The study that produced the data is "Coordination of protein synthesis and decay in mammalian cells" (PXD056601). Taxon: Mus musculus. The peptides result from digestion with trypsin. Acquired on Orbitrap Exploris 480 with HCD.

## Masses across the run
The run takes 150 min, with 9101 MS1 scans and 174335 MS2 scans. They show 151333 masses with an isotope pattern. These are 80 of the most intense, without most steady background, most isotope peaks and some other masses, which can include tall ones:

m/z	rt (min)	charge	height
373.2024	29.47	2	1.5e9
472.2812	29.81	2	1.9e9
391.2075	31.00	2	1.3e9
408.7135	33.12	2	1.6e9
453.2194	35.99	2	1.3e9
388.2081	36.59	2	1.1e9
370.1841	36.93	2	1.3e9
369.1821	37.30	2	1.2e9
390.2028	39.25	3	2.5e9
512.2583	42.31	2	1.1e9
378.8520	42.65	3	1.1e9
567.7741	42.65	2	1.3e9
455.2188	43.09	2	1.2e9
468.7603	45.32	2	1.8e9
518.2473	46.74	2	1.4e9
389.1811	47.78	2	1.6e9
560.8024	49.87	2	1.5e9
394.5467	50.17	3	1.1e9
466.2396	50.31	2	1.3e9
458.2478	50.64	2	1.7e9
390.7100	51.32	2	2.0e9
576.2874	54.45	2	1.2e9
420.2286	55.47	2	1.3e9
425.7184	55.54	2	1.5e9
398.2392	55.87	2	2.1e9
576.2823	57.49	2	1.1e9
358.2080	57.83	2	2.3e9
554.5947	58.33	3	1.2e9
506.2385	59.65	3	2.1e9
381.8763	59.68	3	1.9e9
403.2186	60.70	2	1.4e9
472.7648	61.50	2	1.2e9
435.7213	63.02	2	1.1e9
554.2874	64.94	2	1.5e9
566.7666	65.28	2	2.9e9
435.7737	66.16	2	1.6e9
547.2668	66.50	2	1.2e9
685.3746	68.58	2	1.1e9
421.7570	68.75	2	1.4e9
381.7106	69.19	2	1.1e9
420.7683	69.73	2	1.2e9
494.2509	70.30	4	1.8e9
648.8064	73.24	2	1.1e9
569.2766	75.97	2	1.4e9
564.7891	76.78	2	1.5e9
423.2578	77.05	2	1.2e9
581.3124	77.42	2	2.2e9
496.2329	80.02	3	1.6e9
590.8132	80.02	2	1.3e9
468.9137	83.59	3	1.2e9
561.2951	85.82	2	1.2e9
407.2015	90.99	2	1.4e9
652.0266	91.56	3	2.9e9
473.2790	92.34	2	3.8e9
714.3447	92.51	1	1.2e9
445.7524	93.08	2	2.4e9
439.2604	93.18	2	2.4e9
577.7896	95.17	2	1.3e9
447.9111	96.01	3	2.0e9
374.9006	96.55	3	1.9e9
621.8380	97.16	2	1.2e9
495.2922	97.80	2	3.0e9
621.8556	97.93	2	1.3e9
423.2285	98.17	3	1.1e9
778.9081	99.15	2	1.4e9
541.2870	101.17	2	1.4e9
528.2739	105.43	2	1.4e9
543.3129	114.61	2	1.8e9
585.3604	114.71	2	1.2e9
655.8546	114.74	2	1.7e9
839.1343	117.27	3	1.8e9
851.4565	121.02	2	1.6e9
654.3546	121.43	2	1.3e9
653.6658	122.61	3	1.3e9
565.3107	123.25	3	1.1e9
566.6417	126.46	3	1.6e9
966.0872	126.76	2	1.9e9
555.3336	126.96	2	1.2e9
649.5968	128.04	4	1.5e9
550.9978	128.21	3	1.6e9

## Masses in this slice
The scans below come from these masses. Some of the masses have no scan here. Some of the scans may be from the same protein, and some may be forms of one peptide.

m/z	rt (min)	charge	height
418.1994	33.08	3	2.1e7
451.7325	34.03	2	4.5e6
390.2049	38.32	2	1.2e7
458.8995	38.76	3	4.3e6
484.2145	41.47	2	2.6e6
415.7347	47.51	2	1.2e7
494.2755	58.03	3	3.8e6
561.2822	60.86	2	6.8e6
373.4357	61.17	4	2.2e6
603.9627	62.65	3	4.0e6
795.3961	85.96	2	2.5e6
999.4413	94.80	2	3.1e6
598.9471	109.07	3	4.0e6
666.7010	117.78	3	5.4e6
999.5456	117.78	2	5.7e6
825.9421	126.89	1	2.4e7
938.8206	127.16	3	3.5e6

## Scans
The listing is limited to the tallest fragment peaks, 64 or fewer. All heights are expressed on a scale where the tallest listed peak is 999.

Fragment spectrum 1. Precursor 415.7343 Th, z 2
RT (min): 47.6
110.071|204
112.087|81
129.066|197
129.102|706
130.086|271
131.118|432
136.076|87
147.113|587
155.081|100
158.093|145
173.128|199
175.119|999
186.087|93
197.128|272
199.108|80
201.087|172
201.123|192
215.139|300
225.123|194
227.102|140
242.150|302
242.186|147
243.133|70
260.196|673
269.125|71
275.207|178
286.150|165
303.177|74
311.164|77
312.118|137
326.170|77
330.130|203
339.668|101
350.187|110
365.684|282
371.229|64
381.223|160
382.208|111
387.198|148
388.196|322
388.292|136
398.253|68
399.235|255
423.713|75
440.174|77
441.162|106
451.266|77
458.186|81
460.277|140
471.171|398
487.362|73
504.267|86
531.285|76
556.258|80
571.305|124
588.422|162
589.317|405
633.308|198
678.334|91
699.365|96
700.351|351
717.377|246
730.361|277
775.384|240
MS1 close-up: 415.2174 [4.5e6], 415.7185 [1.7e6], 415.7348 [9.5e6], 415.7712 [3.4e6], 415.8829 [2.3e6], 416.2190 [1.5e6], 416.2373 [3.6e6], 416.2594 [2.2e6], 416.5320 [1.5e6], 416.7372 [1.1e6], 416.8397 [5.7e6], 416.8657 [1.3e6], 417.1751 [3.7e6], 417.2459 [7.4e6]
Best match: LQEAEIK, 98%
Fragment ions: 129.102 is y1-H2O; 130.086 is y1-NH3; 147.113 is y1; 225.123 is b2-NH3; 242.150 is b2; 242.186 is y2-H2O; 260.196 is y2; 312.118 is int EAE-H2O; 330.130 is int EAE; 350.187 is y6-H2O 2+; 371.229 is y3-H2O; 458.186 is int QEAE; 460.277 is y4; 571.305 is y5-H2O; 589.317 is y5; 699.365 is y6-H2O; 700.351 is y6-NH3; 717.377 is y6
Probably co-isolated: VPEEDLK/2 at m/z 415.22, with 197.128 is b2; 326.170 is b3; 504.267 is y4; 633.308 is y5; 730.361 is y6

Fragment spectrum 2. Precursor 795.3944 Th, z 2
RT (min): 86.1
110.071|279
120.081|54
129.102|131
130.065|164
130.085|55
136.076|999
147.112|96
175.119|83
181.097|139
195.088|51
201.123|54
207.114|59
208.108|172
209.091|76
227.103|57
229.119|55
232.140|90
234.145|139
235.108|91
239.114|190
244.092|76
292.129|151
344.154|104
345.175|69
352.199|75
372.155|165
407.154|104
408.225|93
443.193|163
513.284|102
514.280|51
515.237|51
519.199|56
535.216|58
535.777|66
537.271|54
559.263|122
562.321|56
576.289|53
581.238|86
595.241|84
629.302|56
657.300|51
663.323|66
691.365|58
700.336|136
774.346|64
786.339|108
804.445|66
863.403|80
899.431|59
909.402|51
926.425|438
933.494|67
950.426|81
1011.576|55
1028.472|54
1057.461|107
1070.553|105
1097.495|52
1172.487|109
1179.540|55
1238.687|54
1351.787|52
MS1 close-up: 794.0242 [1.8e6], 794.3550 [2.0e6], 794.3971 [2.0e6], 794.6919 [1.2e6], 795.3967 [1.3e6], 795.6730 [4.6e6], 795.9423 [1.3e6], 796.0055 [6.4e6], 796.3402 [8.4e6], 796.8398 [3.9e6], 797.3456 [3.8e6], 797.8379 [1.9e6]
Best match: LDYQHEIESLQSK, 99%
Fragment ions: 110.071 is imm(H); 129.102 is y1-H2O; 130.085 is y1-NH3; 136.076 is imm(Y); 147.112 is y1; 201.123 is a2; 229.119 is b2; 234.145 is y2; 345.175 is y3-NH3; 407.154 is int DYQ; 535.777 is y9 2+; 562.321 is y5; 629.302 is a5; 657.300 is b5; 691.365 is y6; 786.339 is b6; 804.445 is y7; 899.431 is b7; 933.494 is y8; 1028.472 is b8; 1070.553 is y9; 1097.495 is b9-H2O
Probably co-isolated: AGYQDMPEYENFK/2 at m/z 796.34, with 292.129 is b3; 408.225 is y3; 535.216 is b5; 537.271 is y4; 700.336 is y5; 926.425 is y7

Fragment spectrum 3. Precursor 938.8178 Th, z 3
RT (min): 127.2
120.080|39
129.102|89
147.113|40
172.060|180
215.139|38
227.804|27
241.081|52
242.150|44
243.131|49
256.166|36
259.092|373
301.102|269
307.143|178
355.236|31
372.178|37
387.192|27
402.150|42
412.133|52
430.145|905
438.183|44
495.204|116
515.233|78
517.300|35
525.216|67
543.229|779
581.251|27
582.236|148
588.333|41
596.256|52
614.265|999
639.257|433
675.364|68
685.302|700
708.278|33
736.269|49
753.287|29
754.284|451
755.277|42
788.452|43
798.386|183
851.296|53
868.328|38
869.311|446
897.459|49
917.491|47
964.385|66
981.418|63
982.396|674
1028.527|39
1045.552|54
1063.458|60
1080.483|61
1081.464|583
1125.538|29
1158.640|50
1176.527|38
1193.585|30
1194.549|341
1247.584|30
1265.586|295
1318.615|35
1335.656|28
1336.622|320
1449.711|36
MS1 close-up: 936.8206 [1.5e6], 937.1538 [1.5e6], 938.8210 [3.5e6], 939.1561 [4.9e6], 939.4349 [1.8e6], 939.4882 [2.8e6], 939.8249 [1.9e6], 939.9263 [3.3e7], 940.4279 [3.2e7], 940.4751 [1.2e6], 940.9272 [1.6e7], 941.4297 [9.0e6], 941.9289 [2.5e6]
Best match: LESSKPPGDVDMSLSLLQEISALQEK, 90%
Fragment ions: 129.102 is y1-H2O; 147.113 is y1; 215.139 is a2; 243.131 is b2; 387.192 is y3-NH3; 517.300 is y4; 588.333 is y5; 675.364 is y6; 788.452 is y7; 917.491 is y8; 1028.527 is y9-NH3; 1045.552 is y9; 1125.538 is b11; 1158.640 is y10

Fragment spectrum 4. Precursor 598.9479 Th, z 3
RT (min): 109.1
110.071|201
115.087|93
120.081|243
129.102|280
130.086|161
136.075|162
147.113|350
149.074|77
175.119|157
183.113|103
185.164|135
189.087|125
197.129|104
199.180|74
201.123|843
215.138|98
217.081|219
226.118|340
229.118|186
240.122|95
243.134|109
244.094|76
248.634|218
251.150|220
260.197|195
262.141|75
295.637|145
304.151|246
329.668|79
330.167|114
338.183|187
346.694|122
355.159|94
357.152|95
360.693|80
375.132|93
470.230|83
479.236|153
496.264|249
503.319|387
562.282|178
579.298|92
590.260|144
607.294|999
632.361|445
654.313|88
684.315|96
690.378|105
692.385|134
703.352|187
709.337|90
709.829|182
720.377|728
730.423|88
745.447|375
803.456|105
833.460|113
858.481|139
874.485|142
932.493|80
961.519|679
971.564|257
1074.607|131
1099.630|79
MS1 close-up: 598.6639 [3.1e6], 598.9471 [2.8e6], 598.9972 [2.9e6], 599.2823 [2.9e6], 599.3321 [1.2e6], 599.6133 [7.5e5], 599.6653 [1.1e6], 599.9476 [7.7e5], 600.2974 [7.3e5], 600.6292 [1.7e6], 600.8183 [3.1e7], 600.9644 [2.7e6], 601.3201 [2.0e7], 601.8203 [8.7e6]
Best match: DLMQDMEELKTQADK, 99%
Fragment ions: 129.102 is y1-H2O; 130.086 is y1-NH3; 147.113 is y1; 201.123 is a2; 229.118 is b2; 262.141 is y2; 562.282 is y5; 654.313 is y11 2+; 690.378 is y6; 709.337 is y12-H2O 2+; 709.829 is y12-NH3 2+; 803.456 is y7; 932.493 is y8
Probably co-isolated: LHNNQLISELEGSVIK/3 at m/z 598.66, with 251.150 is b2; 260.197 is y2; 479.236 is b4; 503.319 is y5; 607.294 is b5; 632.361 is y6; 720.377 is b6; 745.447 is y7; 833.460 is b7; 874.485 is y8; 961.519 is y9; 1074.607 is y10

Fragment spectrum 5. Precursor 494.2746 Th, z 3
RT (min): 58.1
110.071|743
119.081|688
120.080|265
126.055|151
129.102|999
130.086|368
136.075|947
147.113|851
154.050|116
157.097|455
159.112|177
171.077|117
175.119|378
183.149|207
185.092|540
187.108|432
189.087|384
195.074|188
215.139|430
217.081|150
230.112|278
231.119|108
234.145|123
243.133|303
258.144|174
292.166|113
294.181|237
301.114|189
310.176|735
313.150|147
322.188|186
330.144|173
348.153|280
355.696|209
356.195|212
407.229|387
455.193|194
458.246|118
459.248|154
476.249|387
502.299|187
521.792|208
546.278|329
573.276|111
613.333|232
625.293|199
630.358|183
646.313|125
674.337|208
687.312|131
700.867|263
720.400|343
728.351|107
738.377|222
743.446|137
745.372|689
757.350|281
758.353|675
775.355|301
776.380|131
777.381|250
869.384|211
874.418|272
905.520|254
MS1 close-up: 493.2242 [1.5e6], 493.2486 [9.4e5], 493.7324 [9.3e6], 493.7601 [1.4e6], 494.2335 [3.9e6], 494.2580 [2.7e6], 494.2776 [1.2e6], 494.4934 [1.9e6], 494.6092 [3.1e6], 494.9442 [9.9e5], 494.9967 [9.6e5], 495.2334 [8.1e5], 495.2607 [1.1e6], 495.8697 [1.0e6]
Best match: TKHEEILQNLQK, 90%
Fragment ions: 110.071 is imm(H); 129.102 is y1-H2O; 130.086 is y1-NH3; 147.113 is y1; 258.144 is y2-NH3; 313.150 is b5 2+; 502.299 is y4; 613.333 is y5-NH3; 625.293 is b5; 630.358 is y5; 738.377 is b6; 743.446 is y6

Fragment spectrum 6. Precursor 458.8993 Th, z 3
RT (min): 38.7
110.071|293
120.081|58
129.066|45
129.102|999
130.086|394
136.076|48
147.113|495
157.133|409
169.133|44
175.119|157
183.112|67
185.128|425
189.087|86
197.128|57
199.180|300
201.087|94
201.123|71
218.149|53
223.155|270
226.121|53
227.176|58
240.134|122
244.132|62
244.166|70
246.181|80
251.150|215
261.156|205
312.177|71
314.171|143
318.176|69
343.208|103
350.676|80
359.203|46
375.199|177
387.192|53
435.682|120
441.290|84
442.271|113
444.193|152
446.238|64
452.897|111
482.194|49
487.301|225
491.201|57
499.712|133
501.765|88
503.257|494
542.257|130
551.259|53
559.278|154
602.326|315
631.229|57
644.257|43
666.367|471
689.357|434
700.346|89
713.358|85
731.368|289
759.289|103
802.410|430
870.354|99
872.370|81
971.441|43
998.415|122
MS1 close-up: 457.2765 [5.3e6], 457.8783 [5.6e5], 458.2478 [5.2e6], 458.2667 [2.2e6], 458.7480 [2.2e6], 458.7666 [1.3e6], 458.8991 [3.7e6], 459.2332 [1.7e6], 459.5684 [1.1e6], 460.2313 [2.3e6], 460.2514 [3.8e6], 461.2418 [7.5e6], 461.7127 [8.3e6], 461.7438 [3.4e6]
Best match: EKDDREDQLVK, 99%
Fragment ions: 129.102 is y1-H2O; 130.086 is y1-NH3; 147.113 is y1; 240.134 is b2-H2O; 244.166 is y4 2+; 246.181 is y2; 435.682 is b7-H2O 2+; 452.897 is parent-H2O 3+; 499.712 is b8-H2O 2+; 501.765 is y8 2+; 559.278 is y9 2+; 870.354 is b7-H2O; 998.415 is b8-H2O
Probably co-isolated: IAEVGAGGNK/2 at m/z 458.25, with 185.128 is b2; 261.156 is y2; 314.171 is b3; 318.176 is y3; 375.199 is y4; 446.238 is y5; 503.257 is y6; 602.326 is y7; 731.368 is y8; 802.410 is y9

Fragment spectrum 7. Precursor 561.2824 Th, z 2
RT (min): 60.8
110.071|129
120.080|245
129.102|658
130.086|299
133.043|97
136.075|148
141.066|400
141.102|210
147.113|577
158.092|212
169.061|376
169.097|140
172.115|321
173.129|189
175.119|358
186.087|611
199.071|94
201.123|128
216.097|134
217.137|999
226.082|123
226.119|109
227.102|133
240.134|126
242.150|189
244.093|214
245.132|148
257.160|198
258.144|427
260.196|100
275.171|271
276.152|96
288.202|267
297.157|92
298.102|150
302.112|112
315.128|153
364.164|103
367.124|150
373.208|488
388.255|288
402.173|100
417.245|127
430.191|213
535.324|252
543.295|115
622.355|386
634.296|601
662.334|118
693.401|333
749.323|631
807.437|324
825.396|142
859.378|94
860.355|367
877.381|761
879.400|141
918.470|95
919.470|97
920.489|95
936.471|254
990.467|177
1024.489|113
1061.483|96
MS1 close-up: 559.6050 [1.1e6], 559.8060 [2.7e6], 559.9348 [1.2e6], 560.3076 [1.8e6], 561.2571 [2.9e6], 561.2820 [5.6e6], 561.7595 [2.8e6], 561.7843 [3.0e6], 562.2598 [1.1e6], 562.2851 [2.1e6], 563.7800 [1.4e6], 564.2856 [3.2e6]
Best match: ANENASFLQK, 99%
Fragment ions: 120.080 is imm(F); 129.102 is y1-H2O; 130.086 is y1-NH3; 147.113 is y1; 158.092 is a2; 169.061 is b2-NH3; 186.087 is b2; 257.160 is y2-H2O; 258.144 is y2-NH3; 275.171 is y2; 298.102 is b3-NH3; 315.128 is b3; 388.255 is y3; 535.324 is y4; 622.355 is y5; 807.437 is y7; 918.470 is y8-H2O; 919.470 is y8-H2O isotope; 936.471 is y8
Probably co-isolated: MLQDGC[Carbamidomethyl]ELR/2 at m/z 561.26, with 175.119 is y1; 245.132 is b2; 288.202 is y2; 417.245 is y3; 634.296 is y5; 749.323 is y6; 877.381 is y7; 990.467 is y8

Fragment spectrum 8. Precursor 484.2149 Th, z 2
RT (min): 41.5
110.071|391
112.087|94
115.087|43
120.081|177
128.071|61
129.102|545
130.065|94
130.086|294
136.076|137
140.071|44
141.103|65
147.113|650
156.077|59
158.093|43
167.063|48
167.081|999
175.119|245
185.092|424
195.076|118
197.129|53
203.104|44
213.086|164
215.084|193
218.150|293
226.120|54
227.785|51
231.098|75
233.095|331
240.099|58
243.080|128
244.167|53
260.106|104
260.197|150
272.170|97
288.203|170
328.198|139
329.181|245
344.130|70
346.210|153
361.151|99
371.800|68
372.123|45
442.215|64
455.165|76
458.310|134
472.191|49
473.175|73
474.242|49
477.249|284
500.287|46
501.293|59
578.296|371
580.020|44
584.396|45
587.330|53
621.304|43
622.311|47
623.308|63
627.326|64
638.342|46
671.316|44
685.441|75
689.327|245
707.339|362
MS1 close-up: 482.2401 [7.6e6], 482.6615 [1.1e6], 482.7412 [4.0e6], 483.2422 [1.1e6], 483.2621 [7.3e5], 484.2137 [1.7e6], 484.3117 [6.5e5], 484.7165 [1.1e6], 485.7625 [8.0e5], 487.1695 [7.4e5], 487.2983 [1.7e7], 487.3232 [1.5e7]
Best match: EMETMQAK, 99%
Fragment ions: 129.102 is y1-H2O; 130.086 is y1-NH3; 147.113 is y1; 218.150 is y2; 233.095 is a2; 243.080 is b2-H2O; 328.198 is y3-H2O; 329.181 is y3-NH3; 346.210 is y3; 361.151 is int TMQ; 372.123 is b3-H2O; 477.249 is y4; 578.296 is y5; 689.327 is y6-H2O; 707.339 is y6

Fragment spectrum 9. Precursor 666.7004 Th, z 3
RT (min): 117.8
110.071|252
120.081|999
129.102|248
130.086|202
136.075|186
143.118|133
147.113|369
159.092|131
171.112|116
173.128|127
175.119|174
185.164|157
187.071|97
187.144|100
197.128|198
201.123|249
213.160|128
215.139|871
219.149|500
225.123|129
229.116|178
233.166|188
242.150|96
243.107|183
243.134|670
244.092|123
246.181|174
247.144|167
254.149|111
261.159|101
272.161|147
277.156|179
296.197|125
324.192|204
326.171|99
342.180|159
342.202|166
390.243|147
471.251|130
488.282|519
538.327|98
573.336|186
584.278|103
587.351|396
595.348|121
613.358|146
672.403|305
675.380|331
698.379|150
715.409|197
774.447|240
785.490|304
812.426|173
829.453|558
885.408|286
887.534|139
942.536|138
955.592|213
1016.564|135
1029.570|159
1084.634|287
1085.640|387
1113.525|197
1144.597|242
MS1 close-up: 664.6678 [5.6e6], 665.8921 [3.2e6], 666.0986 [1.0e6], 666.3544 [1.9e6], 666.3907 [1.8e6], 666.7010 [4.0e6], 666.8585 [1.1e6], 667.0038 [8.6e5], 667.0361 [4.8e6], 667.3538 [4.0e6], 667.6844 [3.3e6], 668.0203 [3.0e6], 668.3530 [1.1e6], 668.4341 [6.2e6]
Best match: ELVLTGLQDSLNQVNQVK, 99%
Fragment ions: 129.102 is y1-H2O; 130.086 is y1-NH3; 147.113 is y1; 215.139 is a2; 225.123 is b2-H2O; 243.134 is b2; 246.181 is y2; 254.149 is int LTG-H2O; 272.161 is int LTG; 324.192 is b3-H2O; 342.180 is int NQV; 342.202 is b3; 471.251 is y4-NH3; 488.282 is y4; 538.327 is b5-H2O; 587.351 is y5; 595.348 is b6-H2O; 613.358 is b6; 698.379 is y6-NH3; 715.409 is y6; 812.426 is y7-NH3; 829.453 is y7; 942.536 is y8; 1029.570 is y9; 1144.597 is y10

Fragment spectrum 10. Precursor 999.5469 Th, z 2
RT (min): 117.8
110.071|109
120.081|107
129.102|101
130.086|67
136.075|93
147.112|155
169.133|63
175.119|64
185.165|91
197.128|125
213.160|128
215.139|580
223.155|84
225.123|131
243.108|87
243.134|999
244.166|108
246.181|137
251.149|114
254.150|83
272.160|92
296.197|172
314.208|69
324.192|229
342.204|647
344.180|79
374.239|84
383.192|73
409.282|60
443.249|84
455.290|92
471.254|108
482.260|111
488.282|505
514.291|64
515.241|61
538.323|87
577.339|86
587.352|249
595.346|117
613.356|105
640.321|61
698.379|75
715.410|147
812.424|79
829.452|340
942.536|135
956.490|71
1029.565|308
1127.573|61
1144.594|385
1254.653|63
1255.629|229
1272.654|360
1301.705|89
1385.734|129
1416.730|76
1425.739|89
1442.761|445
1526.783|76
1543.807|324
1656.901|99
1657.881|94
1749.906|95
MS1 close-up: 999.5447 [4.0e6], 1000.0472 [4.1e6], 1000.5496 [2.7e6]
The same neutral mass as scan 9, at another charge and at about the same time. Recurring here: scan 9's y2, y4, y5, y6, y7, y8, y9 and y10.
Best match: ELVLTGLQDSLNQVNQVK, 99%
Fragment ions: 129.102 is y1-H2O; 130.086 is y1-NH3; 147.112 is y1; 185.165 is int LV-CO; 213.160 is int LV; 215.139 is a2; 225.123 is b2-H2O; 243.108 is int NQ; 243.134 is b2; 246.181 is y2; 254.150 is int LTG-H2O; 272.160 is int LTG; 314.208 is a3; 324.192 is b3-H2O; 342.204 is b3; 374.239 is y3; 455.290 is b4; 471.254 is y4-NH3; 488.282 is y4; 538.323 is b5-H2O; 587.352 is y5; 595.346 is b6-H2O; 613.356 is b6; 698.379 is y6-NH3; 715.410 is y6; 812.424 is y7-NH3; 829.452 is y7; 942.536 is y8; 1029.565 is y9; 1127.573 is y10-NH3; 1144.594 is y10; 1254.653 is y11-H2O; 1255.629 is y11-NH3; 1272.654 is y11; 1385.734 is y12; 1425.739 is y13-NH3; 1442.761 is y13; 1526.783 is y14-NH3; 1543.807 is y14; 1656.901 is y15

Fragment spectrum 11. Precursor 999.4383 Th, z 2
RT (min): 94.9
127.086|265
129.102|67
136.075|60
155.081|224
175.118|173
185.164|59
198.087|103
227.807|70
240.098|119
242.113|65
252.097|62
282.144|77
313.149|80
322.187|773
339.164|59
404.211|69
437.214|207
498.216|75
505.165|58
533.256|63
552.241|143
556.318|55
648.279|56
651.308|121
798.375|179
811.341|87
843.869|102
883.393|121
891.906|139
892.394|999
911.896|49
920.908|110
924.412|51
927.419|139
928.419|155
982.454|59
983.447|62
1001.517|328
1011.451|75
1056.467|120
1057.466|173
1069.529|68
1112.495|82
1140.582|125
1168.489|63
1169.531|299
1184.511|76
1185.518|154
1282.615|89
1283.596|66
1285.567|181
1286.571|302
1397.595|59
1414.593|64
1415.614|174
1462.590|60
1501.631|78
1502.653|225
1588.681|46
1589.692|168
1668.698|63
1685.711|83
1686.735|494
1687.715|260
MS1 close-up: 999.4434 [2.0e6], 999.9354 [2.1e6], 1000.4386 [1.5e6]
Best match: ASGPPSSETQEEFVDDFR, 99%
Fragment ions: 175.118 is y1; 198.087 is b3-H2O; 242.113 is int SGP; 282.144 is int PPS; 313.149 is b4; 322.187 is y2; 339.164 is int SGPP; 437.214 is y3; 498.216 is int PPSSE; 552.241 is y4; 651.308 is y5; 798.375 is y6; 911.896 is y16-NH3 2+; 924.412 is b10-H2O; 927.419 is y7; 928.419 is y7 isotope; 1056.467 is y8; 1184.511 is y9; 1285.567 is y10; 1397.595 is y11-NH3; 1414.593 is y11; 1501.631 is y12; 1588.681 is y13; 1668.698 is y14-NH3; 1685.711 is y14

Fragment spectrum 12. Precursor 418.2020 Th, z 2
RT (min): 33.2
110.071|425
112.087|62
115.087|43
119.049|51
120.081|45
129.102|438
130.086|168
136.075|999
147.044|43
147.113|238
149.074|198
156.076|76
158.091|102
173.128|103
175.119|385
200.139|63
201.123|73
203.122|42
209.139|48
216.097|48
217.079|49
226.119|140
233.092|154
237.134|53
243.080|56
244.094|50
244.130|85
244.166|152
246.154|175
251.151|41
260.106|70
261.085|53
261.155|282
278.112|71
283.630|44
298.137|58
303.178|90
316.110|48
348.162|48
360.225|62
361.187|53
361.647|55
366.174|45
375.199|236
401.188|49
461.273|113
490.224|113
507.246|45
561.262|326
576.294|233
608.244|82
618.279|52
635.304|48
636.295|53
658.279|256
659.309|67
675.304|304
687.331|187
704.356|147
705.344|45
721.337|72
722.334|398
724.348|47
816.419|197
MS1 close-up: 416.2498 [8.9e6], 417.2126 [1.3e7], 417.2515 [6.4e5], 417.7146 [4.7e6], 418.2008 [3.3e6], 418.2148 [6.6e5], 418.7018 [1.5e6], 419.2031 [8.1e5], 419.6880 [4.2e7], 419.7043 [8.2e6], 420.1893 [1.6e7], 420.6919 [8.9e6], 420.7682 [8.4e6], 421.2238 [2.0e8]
Best match: MQDTVNK, 99%
Fragment ions: 129.102 is y1-H2O; 130.086 is y1-NH3; 147.113 is y1; 243.080 is b2-NH3; 244.130 is y2-NH3; 260.106 is b2; 261.155 is y2; 360.225 is y3; 461.273 is y4; 576.294 is y5; 687.331 is y6-NH3; 704.356 is y6

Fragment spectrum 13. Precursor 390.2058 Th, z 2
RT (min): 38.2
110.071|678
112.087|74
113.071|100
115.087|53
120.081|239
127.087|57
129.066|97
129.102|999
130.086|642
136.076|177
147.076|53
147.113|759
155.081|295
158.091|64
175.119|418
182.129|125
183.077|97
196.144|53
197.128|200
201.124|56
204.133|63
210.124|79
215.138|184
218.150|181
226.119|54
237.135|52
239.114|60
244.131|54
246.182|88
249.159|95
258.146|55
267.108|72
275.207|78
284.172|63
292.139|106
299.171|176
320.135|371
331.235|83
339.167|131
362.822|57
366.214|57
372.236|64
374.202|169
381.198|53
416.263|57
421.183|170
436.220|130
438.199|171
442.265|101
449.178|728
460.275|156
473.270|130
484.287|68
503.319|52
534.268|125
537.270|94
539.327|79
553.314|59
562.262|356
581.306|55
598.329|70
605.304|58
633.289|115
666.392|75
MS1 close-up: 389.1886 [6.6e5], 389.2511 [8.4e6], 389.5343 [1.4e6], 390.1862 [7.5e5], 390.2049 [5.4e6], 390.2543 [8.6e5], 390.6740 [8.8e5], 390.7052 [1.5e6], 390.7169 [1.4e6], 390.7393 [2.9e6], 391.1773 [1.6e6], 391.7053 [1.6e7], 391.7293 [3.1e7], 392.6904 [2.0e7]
Best match: [Gln->pyro-Glu]-QAHELAK, 99%
Fragment ions: 110.071 is imm(H); 129.102 is y1-H2O; 130.086 is y1-NH3; 147.113 is y1; 155.081 is a2; 183.077 is b2; 201.124 is y2-NH3; 218.150 is y2; 239.114 is int HE-CO; 267.108 is int HE; 292.139 is a3; 299.171 is y5 2+; 320.135 is b3; 331.235 is y3; 381.198 is parent-H2O 2+; 421.183 is a4; 442.265 is y4-H2O; 449.178 is b4; 460.275 is y4; 534.268 is a5; 562.262 is b5

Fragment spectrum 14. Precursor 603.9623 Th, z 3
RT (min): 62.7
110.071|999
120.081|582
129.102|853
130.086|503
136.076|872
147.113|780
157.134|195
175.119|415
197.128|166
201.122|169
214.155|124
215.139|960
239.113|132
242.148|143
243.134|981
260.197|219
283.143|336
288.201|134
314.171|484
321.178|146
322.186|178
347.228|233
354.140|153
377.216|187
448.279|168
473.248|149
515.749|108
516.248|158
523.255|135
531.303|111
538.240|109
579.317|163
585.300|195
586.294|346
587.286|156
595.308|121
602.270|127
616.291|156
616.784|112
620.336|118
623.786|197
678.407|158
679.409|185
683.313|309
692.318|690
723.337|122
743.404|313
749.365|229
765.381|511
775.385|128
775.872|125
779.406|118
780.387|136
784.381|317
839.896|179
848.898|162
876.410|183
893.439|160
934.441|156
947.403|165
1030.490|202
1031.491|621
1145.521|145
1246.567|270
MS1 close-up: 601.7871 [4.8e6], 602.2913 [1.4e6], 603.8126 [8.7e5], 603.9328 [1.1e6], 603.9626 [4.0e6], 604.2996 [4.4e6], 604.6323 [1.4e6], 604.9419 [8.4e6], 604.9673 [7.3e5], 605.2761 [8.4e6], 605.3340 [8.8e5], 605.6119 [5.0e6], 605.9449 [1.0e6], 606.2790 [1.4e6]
Best match: LEAIHTDHQGEMTSLK, 99%
Fragment ions: 110.071 is imm(H); 129.102 is y1-H2O; 130.086 is y1-NH3; 147.113 is y1; 201.122 is int SL; 215.139 is a2; 239.113 is int HT; 243.134 is b2; 260.197 is y2; 314.171 is b3; 322.186 is int AIH; 347.228 is y3; 354.140 is int HTD; 448.279 is y4; 515.749 is y9 2+; 523.255 is b9 2+; 579.317 is y5; 616.291 is b11 2+; 623.786 is y11 2+; 683.313 is y12-H2O 2+; 692.318 is y12 2+; 765.381 is y7; 775.872 is y14-NH3 2+; 780.387 is b7; 784.381 is y14 2+; 839.896 is y15-H2O 2+; 848.898 is y15 2+; 876.410 is y8-NH3; 893.439 is y8; 1030.490 is y9; 1145.521 is y10; 1246.567 is y11

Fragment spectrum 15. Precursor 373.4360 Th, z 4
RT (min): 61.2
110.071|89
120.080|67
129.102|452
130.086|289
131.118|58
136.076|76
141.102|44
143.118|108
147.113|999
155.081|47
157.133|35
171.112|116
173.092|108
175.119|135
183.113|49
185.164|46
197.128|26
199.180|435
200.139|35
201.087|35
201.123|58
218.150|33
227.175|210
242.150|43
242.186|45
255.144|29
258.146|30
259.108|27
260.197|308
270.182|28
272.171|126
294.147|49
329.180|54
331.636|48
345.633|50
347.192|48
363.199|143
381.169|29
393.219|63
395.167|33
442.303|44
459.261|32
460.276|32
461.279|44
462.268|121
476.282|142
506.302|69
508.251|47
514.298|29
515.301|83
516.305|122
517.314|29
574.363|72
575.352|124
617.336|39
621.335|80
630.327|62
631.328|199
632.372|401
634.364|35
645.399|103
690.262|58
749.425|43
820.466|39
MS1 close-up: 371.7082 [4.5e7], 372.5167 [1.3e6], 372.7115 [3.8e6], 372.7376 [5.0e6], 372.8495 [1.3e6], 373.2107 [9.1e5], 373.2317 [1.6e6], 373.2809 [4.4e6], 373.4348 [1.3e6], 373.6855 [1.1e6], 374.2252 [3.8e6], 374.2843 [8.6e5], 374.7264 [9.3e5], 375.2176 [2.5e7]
Best match: DGHDQHVLELEAK, 99%
Fragment ions: 110.071 is imm(H); 129.102 is y1-H2O; 130.086 is y1-NH3; 147.113 is y1; 200.139 is y2-H2O; 201.123 is y2-NH3; 218.150 is y2; 329.180 is y3-H2O; 345.633 is b6 2+; 347.192 is y3; 395.167 is b7 2+; 460.276 is y4; 690.262 is b6
Probably co-isolated: AEPAKIDAFR/3 at m/z 373.20, with 175.119 is y1; 201.087 is b2; 508.251 is y4; 621.335 is y5; 749.425 is y6; 820.466 is y7

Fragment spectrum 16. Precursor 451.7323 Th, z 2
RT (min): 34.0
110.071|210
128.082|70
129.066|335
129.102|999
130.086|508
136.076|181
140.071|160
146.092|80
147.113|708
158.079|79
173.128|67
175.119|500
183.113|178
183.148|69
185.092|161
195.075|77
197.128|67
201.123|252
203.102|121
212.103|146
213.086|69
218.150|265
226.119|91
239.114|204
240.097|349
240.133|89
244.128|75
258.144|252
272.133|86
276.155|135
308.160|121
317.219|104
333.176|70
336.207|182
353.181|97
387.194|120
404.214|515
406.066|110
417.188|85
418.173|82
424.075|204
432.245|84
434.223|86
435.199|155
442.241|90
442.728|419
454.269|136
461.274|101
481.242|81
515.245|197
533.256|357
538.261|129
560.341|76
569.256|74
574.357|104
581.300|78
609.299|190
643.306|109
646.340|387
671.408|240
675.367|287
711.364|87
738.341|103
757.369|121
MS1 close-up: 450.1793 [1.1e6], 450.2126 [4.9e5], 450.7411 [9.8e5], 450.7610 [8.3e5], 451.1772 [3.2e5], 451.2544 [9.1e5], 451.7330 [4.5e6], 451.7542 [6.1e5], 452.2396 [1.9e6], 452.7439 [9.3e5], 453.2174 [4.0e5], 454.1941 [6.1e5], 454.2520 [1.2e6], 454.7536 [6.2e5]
Best match: QQLEGAEK, 99%
Fragment ions: 129.066 is int GA; 129.102 is y1-H2O; 130.086 is y1-NH3; 147.113 is y1; 239.114 is b2-H2O; 240.097 is b2-NH3; 258.144 is y2-H2O; 276.155 is y2; 353.181 is b3-NH3; 404.214 is y4; 442.728 is parent-H2O 2+; 481.242 is b4-H2O; 515.245 is y5-H2O; 533.256 is y5; 538.261 is b5-H2O; 609.299 is b6-H2O; 646.340 is y6; 738.341 is b7-H2O; 757.369 is y7-NH3

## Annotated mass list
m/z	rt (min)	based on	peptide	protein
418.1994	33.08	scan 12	MQDTVNK	Clip1
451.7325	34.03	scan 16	QQLEGAEK	Clip1
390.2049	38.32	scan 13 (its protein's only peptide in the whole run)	[Gln->pyro-Glu]-QAHELAK	Nras (rests on one peptide)
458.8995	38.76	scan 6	EKDDREDQLVK	Clip1
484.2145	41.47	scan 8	EMETMQAK	Clip1
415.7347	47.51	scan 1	LQEAEIK	Clip1
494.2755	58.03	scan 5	TKHEEILQNLQK	Clip1
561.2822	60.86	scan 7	ANENASFLQK	Clip1
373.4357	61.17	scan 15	DGHDQHVLELEAK	Clip1
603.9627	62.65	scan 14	LEAIHTDHQGEMTSLK	Clip1
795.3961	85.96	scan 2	LDYQHEIESLQSK	Clip1
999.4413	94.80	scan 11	ASGPPSSETQEEFVDDFR	Clip1
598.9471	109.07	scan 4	DLMQDMEELKTQADK	Clip1
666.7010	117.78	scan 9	ELVLTGLQDSLNQVNQVK	Clip1
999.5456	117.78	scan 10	ELVLTGLQDSLNQVNQVK	Clip1
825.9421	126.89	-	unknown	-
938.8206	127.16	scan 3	LESSKPPGDVDMSLSLLQEISALQEK	Clip1

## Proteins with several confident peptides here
- Scans 1, 2, 3, 4, 5, 6, 7, 8, 9, 10, 11, 12, 14, 15 and 16: 14 peptides of CAP-Gly domain-containing linker protein 1 (Clip1, Q922J3). These scans cover residues 42-59, 396-408, 486-527, 621-633, 644-651, 688-694, 748-755, 782-799, 827-833, 864-874, 921-930, 991-1002 and 1020-1034 of its 1391 residues.